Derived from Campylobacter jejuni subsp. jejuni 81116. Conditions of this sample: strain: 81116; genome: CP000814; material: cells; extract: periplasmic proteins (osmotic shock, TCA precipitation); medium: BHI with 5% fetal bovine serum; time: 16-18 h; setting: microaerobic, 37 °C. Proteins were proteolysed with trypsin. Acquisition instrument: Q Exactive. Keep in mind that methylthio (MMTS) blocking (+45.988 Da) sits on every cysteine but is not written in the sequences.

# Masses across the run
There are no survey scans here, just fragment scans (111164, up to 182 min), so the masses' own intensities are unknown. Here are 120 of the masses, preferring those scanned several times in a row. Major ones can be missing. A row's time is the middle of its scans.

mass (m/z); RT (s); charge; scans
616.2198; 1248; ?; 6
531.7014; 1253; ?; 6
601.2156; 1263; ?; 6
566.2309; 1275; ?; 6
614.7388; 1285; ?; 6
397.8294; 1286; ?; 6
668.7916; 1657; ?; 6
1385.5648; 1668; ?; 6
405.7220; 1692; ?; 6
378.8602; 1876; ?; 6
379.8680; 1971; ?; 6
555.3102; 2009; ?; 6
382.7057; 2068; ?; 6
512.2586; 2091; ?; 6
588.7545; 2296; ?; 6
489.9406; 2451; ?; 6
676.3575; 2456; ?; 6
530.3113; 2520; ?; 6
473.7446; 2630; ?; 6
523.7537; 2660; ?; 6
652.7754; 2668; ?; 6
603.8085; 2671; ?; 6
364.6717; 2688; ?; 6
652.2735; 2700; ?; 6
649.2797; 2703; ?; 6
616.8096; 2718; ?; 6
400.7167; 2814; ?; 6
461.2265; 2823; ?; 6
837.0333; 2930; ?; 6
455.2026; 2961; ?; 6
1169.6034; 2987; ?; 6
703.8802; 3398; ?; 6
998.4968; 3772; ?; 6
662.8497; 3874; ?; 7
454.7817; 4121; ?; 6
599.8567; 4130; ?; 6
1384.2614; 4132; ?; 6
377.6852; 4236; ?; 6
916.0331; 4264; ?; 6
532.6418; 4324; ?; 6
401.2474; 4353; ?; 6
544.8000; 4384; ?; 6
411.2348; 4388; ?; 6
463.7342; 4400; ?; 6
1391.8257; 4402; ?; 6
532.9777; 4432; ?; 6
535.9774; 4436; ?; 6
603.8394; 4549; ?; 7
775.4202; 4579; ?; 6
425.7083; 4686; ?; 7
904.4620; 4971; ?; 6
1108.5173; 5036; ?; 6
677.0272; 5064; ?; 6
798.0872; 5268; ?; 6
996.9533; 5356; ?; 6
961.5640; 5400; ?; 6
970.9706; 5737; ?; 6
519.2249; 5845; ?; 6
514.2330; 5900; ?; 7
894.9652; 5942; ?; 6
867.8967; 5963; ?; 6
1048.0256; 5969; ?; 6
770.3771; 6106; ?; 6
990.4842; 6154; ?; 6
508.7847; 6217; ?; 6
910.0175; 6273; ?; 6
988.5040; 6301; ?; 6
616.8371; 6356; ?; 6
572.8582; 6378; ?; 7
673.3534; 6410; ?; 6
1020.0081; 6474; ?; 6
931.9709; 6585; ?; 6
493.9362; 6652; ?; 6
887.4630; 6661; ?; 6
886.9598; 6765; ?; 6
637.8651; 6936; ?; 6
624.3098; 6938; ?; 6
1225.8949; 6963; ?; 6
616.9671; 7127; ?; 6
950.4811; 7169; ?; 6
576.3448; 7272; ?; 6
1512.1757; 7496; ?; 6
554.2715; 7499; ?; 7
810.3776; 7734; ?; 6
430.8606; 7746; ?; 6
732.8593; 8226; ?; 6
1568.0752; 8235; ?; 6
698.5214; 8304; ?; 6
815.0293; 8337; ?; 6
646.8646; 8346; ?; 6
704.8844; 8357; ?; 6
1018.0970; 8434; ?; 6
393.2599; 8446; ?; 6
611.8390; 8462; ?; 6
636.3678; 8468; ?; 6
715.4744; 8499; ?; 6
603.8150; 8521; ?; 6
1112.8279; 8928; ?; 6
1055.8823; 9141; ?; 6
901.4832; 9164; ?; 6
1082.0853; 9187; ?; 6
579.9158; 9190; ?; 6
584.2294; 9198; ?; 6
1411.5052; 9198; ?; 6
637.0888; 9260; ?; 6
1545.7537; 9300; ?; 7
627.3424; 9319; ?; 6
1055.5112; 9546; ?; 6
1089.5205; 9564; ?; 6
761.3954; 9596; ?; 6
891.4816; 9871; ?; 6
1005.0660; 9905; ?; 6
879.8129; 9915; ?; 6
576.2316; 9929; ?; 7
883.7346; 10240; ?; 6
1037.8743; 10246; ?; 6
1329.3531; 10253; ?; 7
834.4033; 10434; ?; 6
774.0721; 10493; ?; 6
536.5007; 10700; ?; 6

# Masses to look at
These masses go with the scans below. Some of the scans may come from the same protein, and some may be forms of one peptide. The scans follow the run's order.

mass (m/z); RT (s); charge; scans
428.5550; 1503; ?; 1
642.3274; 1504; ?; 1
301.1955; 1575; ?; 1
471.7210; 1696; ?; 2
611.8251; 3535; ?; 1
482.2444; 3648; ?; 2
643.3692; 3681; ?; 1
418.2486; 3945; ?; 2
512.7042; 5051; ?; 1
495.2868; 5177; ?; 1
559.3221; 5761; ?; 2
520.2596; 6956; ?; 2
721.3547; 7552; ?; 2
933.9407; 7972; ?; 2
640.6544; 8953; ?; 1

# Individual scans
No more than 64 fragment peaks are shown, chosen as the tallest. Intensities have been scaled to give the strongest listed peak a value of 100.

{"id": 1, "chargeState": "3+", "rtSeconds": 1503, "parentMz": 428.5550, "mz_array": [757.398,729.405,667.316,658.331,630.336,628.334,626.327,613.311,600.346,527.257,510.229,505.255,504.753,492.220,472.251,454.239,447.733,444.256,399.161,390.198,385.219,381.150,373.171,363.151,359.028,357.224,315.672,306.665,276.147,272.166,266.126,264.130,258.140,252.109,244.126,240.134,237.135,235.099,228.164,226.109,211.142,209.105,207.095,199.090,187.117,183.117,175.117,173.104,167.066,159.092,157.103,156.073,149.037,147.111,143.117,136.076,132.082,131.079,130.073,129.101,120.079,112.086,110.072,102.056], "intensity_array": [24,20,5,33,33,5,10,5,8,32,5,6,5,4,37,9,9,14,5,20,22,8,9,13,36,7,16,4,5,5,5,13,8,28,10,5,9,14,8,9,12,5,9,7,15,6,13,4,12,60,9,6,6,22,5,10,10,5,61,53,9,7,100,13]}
Matched peaks:
  102.056 imm(E)
  110.072 imm(H)
  112.086 imm(R-NH3)
  120.079 b2-NH3 2+
  129.101 y1-H2O
  147.111 y1
  159.092 imm(W)
  237.135 internal VH
  252.109 internal HN
  264.130 y4 2+
  357.224 a3
  373.171 y3-NH3
  381.150 internal HNE
  385.219 b3
  390.198 y3
  444.256 a4
  447.733 b7 2+
  454.239 b4-H2O
  472.251 b4
  504.753 b8 2+
  505.255 b8 2+ isotope
  510.229 y4-NH3
  527.257 y4
  626.327 y5
  630.336 a5
  658.331 b5
  729.405 a6
  757.398 b6
Peptide matches:
#1 RVESWVHNEK, probability 99%
Protein: Fumarate reductase iron-sulfur subunit (frdB, A0AAE8KDT2)

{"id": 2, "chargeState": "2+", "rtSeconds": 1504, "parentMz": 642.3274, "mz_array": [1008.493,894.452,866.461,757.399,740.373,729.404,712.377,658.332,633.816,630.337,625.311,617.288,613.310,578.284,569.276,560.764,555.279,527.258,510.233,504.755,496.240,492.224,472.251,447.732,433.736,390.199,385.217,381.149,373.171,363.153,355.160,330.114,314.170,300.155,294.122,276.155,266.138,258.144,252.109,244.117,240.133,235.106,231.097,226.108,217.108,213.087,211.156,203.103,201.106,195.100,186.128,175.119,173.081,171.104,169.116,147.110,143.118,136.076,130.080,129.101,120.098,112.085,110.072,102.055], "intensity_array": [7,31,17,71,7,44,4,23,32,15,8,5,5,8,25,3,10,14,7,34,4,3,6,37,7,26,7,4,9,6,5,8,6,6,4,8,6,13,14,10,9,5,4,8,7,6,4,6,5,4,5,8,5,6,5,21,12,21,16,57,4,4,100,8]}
The same neutral mass as scan 1, in a different charge state and at about the same time. Recurring here: scan 1's b4, b5, b6, b7 2+, b8 2+, y1, y3 and y4.
Matched peaks:
  102.055 imm(E)
  110.072 imm(H)
  129.101 y1-H2O
  147.110 y1
  252.109 internal HN
  258.144 y2-H2O
  276.155 y2
  373.171 y3-NH3
  381.149 internal HNE
  385.217 b3
  390.199 y3
  447.732 b7 2+
  472.251 b4
  496.240 b8-NH3 2+
  504.755 b8 2+
  510.233 y4-NH3
  527.258 y4
  560.764 b9-NH3 2+
  569.276 b9 2+
  630.337 a5
  633.816 precursor-NH3 2+
  658.332 b5
  729.404 a6
  740.373 b6-NH3
  757.399 b6
  866.461 a7
  894.452 b7
  1008.493 b8
Peptide matches:
#1 RVESWVHNEK, probability 99%
Protein: Fumarate reductase iron-sulfur subunit (frdB, A0AAE8KDT2)

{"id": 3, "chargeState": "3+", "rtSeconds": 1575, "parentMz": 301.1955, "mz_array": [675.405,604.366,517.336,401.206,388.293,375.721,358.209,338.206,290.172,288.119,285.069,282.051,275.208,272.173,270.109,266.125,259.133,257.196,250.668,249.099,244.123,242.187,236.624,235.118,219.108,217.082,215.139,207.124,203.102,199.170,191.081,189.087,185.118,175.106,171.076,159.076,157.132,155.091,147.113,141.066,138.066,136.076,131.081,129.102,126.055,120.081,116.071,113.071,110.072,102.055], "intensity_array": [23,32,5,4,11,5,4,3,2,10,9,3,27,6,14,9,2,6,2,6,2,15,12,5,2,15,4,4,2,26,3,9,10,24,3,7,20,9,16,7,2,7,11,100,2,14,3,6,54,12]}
Matched peaks:
  102.055 imm(E)
  129.102 y1-H2O
  147.113 y1
  257.196 y2-H2O
  275.208 y2
  338.206 y6 2+
  388.293 y3
  517.336 y4
  604.366 y5
  675.405 y6
Peptide matches:
#1 IIASEIKK, probability 98%
Protein: GatB/YqeY domain-containing protein (BGG17_00830, A0A5T0F4K5)

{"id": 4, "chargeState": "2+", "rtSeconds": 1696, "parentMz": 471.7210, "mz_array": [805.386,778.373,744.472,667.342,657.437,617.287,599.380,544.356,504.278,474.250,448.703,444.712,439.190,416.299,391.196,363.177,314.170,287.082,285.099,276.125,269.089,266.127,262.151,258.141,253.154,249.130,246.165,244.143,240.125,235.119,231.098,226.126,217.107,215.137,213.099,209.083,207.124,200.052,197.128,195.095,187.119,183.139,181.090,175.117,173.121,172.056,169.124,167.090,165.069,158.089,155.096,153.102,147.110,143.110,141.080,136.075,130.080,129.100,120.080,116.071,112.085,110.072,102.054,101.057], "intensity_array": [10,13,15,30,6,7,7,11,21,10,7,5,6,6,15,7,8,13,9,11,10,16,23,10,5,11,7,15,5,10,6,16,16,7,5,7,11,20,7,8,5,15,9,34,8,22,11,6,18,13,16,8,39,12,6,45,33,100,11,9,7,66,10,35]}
Matched peaks:
  102.054 imm(E)
  112.085 imm(R-NH3)
  136.075 imm(Y)
  175.117 y1
  244.143 y2-H2O
  262.151 y2
  391.196 y3
  504.278 y4
  667.342 y5
  778.373 y6-NH3
Peptide matches:
#1 M(ox)QYLESR, probability 90%
Protein: Insulinase family protein (APU83_01905, A0A5T0Z584)

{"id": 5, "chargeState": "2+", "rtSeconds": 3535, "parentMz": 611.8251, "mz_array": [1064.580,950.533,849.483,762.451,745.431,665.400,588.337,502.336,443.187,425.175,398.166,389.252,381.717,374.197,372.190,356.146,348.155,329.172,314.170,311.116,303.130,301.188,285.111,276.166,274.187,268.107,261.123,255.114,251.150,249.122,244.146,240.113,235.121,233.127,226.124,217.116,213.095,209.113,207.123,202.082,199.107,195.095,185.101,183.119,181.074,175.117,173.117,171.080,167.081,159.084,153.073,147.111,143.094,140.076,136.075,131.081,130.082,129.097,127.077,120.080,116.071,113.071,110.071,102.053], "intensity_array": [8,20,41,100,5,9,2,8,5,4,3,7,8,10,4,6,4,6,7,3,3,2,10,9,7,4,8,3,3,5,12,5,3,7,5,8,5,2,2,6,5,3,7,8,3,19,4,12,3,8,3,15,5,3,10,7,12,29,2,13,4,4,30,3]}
Matched peaks:
  131.081 a2
  136.075 imm(Y)
  175.117 y1
  202.082 internal SN
  233.127 internal PY-CO
  261.123 internal PY
  276.166 y2
  303.130 internal SNT
  348.155 internal SPY
  389.252 y3
  443.187 b5-H2O
  502.336 y4
  588.337 internal PYLIT
  665.400 y5
  745.431 y6-NH3
  762.451 y6
  849.483 y7
  950.533 y8
  1064.580 y9
Peptide matches:
#1 ASNTSPYLITR, probability 99%
Protein: Phosphoglucosamine mutase PgmL (pgmL, A0A5Y8XL53)

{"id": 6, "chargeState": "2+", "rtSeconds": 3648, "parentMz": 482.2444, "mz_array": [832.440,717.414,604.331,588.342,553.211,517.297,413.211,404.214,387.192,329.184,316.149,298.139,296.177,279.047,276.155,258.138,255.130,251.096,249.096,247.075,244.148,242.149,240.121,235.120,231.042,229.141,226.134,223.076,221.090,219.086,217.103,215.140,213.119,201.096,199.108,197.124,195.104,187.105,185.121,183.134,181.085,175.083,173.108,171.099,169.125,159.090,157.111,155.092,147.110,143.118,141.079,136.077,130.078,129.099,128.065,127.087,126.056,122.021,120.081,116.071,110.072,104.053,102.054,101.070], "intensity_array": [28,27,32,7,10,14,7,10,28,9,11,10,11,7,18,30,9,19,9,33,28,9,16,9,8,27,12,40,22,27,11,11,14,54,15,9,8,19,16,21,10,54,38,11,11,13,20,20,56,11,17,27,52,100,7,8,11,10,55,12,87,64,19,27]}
Matched peaks:
  101.070 imm(Q)
  102.054 imm(E)
  104.053 imm(M)
  147.110 y1
  247.075 b2
  276.155 y2
  298.139 internal DLS-H2O
  316.149 internal DLS
  329.184 internal SLQ
  387.192 y3-NH3
  404.214 y3
  517.297 y4
  604.331 y5
  717.414 y6
  832.440 y7
Peptide matches:
#1 MDLSLQEK, probability 99%
Protein: Probable malate dehydrogenase (mdh, Q9PHY2)

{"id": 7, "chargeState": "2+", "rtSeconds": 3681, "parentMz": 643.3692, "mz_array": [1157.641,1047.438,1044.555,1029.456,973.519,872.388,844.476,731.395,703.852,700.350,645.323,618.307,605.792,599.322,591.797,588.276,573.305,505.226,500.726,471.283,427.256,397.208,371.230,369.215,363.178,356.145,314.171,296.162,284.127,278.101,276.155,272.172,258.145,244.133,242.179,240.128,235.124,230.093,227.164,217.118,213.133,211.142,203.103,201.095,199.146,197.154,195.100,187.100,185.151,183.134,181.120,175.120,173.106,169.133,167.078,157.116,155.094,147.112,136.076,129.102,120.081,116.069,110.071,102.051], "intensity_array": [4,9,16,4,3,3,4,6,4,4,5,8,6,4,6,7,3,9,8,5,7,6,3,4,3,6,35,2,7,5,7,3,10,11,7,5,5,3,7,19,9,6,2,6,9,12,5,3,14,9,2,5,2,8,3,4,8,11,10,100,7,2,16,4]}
Matched peaks:
  129.102 y1-H2O
  147.112 y1
  258.145 y2-H2O
  276.155 y2
  505.226 y4
  618.307 y5
  731.395 y6
  844.476 y7
  973.519 y8
  1044.555 y9
  1157.641 y10
Peptide matches:
#1 KIAEILINDEK, probability 90%
Protein: Chemotaxis protein CheX (F8Y55_02970, A0A624F3Y8)

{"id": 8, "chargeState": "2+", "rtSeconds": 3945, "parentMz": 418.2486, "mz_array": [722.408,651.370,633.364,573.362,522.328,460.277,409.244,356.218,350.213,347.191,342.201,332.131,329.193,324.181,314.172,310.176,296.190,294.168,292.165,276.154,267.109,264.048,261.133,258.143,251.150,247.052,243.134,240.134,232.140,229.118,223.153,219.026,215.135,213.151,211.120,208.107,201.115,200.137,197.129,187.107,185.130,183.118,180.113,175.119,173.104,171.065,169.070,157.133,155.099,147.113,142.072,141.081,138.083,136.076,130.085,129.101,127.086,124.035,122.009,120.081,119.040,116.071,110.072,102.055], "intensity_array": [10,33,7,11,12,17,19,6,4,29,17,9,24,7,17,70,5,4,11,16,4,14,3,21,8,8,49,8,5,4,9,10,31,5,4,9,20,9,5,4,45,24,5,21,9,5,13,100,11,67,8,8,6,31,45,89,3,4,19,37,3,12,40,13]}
Matched peaks:
  102.055 imm(E)
  129.101 y1-H2O
  130.085 y1-NH3
  136.076 imm(Y)
  147.113 y1
  157.133 a2
  185.130 b2
  292.165 y2-H2O
  310.176 y2
  314.172 b3
  342.201 internal ELV
  356.218 internal LEL
  409.244 y3
  522.328 y4
  633.364 y5-H2O
  651.370 y5
Peptide matches:
#1 ALELVYK, probability 85%
Protein: Phosphoglucosamine mutase PgmL (pgmL, A0A5Y8XL53)

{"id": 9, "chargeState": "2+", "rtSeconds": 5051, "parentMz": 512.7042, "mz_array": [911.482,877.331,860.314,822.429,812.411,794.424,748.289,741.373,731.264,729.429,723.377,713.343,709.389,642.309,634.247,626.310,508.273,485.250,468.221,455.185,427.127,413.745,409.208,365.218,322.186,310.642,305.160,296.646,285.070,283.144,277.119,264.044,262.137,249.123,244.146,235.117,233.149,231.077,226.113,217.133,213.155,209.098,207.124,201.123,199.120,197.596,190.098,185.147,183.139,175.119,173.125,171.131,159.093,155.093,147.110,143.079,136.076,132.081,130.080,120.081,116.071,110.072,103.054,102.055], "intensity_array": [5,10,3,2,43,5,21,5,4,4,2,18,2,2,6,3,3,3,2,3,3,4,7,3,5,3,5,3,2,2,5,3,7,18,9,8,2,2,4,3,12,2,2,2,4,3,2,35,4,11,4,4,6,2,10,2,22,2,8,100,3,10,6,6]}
Matched peaks:
  102.055 imm(E)
  120.081 imm(F)
  136.076 imm(Y)
  175.119 y1
  249.123 a2
  264.044 internal NC
  277.119 b2
  305.160 y2-NH3
  322.186 y2
  468.221 y3-NH3
  485.250 y3
  634.247 y4
  731.264 y5-NH3
  748.289 y5
  877.331 y6
Peptide matches:
#1 FENCYFR, probability 99%
Protein: Chemotaxis protein CheX (F8Y55_02970, A0A624F3Y8)

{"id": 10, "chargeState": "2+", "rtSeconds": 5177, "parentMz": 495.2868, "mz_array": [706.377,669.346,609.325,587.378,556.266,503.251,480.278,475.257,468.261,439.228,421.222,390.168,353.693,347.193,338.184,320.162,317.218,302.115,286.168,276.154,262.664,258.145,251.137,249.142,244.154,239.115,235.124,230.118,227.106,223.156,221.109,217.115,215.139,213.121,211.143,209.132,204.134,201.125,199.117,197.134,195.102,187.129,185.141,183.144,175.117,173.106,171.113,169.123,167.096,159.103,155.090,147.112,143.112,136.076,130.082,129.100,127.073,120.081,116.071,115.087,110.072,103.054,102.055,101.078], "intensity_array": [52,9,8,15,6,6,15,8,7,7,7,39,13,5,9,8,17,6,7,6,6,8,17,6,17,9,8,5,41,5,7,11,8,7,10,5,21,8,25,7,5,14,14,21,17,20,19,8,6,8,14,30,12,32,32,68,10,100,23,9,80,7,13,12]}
Matched peaks:
  102.055 imm(E)
  136.076 imm(Y)
  147.112 y1
  171.113 b2
  204.134 y2
  317.218 y3
  353.693 y6 2+
  480.278 y4
  609.325 y5
  706.377 y6
Peptide matches:
#1 LGIPEYLGK, probability 99%
Protein: Chemotaxis protein CheX (F8Y55_02970, A0A624F3Y8)

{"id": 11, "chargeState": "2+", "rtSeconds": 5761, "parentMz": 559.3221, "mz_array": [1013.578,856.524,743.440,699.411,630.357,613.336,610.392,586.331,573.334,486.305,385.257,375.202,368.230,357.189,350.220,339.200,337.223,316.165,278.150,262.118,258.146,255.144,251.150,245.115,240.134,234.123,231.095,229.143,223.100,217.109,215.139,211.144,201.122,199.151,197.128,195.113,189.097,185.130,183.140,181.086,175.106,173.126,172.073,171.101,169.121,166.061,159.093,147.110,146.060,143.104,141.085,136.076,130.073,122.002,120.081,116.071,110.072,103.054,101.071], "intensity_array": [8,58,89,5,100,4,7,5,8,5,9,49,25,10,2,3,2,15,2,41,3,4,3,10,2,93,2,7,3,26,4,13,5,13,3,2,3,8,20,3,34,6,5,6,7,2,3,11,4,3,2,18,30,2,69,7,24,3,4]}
Matched peaks:
  120.081 imm(F)
  211.144 internal PL
  234.123 a2
  240.134 internal IGS-H2O
  258.146 internal IGS
  262.118 b2
  357.189 b3-H2O
  368.230 y3-NH3
  375.202 b3
  385.257 y3
  486.305 y4
  573.334 y5
  613.336 y6-NH3
  630.357 y6
  743.440 y7
  856.524 y8
Peptide matches:
#1 NFLIGSTPLR, probability 95%
Protein: Insulinase family protein (APU83_01905, A0A5T0Z584)

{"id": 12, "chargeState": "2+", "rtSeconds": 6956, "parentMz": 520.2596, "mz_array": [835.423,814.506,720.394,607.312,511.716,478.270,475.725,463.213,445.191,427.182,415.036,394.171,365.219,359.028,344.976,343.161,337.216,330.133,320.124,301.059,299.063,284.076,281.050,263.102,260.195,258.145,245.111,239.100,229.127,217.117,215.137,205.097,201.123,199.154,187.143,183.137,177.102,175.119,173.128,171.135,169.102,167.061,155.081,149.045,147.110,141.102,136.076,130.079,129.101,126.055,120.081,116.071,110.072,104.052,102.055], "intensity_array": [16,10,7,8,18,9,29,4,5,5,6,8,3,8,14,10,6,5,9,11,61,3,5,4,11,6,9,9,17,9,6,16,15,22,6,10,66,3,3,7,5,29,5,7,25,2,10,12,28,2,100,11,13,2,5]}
Matched peaks:
  102.055 imm(E)
  104.052 imm(M)
  120.081 imm(F)
  129.101 y1-H2O
  147.110 y1
  177.102 a2
  205.097 b2
  260.195 y2
  320.124 b3
  445.191 internal DLES
  478.270 y4
  607.312 y5
  720.394 y6
  835.423 y7
Peptide matches:
#1 GFDLESMIK, probability 99%
Protein: Phosphoglucosamine mutase PgmL (pgmL, A0A5Y8XL53)

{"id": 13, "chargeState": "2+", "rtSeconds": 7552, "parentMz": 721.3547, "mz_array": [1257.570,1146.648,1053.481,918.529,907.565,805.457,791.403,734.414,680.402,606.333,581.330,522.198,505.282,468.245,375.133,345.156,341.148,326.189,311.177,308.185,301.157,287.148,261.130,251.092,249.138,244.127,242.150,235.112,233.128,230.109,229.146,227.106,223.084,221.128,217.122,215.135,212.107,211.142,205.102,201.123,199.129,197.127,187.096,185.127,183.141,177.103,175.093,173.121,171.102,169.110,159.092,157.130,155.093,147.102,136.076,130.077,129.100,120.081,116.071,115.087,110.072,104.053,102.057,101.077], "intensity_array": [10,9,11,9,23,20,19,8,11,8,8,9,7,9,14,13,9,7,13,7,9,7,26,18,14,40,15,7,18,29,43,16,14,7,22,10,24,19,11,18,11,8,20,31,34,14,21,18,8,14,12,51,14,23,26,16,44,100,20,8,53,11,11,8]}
Matched peaks:
  104.053 imm(M)
  120.081 imm(F)
  157.130 a2
  185.127 b2
  242.150 b3
  244.127 y2-NH3
  505.282 y4
  606.333 y5
  791.403 y7
  1053.481 y9
  1257.570 y11
Peptide matches:
#1 AIGFCLGQTMLNK, probability 99%
Protein: Phosphoglucosamine mutase PgmL (pgmL, A0A5Y8XL53)

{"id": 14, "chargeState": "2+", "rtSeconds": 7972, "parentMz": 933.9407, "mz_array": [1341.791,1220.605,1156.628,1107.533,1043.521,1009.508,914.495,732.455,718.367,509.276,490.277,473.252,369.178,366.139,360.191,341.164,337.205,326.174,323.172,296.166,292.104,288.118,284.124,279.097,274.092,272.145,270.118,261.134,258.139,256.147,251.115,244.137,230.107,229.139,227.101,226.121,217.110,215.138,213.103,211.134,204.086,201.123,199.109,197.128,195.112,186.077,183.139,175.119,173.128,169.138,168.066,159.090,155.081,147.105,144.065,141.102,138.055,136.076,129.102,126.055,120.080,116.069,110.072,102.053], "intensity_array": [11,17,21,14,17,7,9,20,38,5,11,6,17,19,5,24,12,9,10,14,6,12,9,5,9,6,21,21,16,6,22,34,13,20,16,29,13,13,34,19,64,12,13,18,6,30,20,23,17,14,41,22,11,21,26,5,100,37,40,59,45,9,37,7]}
Matched peaks:
  120.080 imm(F)
  136.076 imm(Y)
  175.119 y1
  279.097 b2
  473.252 y4-NH3
  490.277 y4
  718.367 y6
  914.495 y8-CH4SO
  1107.533 y9
  1220.605 y10
Peptide matches:
#1 DYPDGVIELM(ox)PMPAFR, probability 80%
Protein: Fumarate reductase iron-sulfur subunit (frdB, A0AAE8KDT2), if the peptide is right

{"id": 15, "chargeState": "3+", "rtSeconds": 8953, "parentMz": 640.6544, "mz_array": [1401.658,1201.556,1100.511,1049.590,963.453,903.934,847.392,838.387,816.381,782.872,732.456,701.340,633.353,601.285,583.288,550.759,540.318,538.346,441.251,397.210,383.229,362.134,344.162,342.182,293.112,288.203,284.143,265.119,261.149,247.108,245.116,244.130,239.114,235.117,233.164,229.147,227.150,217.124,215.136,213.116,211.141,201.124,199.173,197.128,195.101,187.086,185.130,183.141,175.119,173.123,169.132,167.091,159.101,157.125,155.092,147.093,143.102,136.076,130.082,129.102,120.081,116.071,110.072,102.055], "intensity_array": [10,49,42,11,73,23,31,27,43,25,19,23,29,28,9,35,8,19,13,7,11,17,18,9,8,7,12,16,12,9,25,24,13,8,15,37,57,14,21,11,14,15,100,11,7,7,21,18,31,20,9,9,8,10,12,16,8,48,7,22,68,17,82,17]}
Matched peaks:
  102.055 imm(E)
  110.072 imm(H)
  120.081 imm(F)
  136.076 imm(Y)
  175.119 y1
  201.124 internal SI
  239.114 internal TH
  265.119 internal EY-CO
  288.203 y2
  293.112 internal EY
  538.346 y4
  550.759 y8 2+
  601.285 y9 2+
  701.340 y11 2+
  782.872 y12 2+
  816.381 y6
  838.387 y13-H2O 2+
  847.392 y13 2+
  903.934 y14 2+
  963.453 y7
  1100.511 y8
  1201.556 y9
Peptide matches:
#1 ILEYSITHFCEHILR, probability 99%
Protein: Chemotaxis protein CheX (F8Y55_02970, A0A624F3Y8)

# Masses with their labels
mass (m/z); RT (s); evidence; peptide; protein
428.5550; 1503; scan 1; RVESWVHNEK; frdB
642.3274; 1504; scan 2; RVESWVHNEK; frdB
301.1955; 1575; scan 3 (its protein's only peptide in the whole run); IIASEIKK; GatB/YqeY domain-containing protein (A0A5T0F4K5) (rests on one peptide)
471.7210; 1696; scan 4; M(ox)QYLESR; Insulinase family protein (A0A5T0Z584)
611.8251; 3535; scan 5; ASNTSPYLITR; pgmL
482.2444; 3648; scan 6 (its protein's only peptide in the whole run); MDLSLQEK; mdh (rests on one peptide)
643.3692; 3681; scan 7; KIAEILINDEK; Chemotaxis protein CheX (A0A624F3Y8)
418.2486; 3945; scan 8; ALELVYK; pgmL
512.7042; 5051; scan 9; FENCYFR; Chemotaxis protein CheX (A0A624F3Y8)
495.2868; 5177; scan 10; LGIPEYLGK; Chemotaxis protein CheX (A0A624F3Y8)
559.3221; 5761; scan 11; NFLIGSTPLR; Insulinase family protein (A0A5T0Z584)
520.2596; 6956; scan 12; GFDLESMIK; pgmL
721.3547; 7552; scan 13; AIGFCLGQTMLNK; pgmL
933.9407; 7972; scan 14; DYPDGVIELM(ox)PMPAFR (uncertain); frdB, if the peptide is right
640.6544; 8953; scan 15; ILEYSITHFCEHILR; Chemotaxis protein CheX (A0A624F3Y8)

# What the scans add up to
- Scans 4 and 11: 2 peptides of Insulinase family protein (APU83_01905, A0A5T0Z584). These scans cover residues 1-7 and 336-345 of its 406 residues.
- Scans 5, 8, 12 and 13: 4 peptides of Phosphoglucosamine mutase PgmL (pgmL, A0A5Y8XL53). These scans cover residues 32-44, 347-362 and 423-433 of its 462 residues.
- Scans 7, 9, 10 and 15: 4 peptides of Chemotaxis protein CheX (F8Y55_02970, A0A624F3Y8). These scans cover residues 4-18, 59-69, 105-113 and 129-135 of its 140 residues.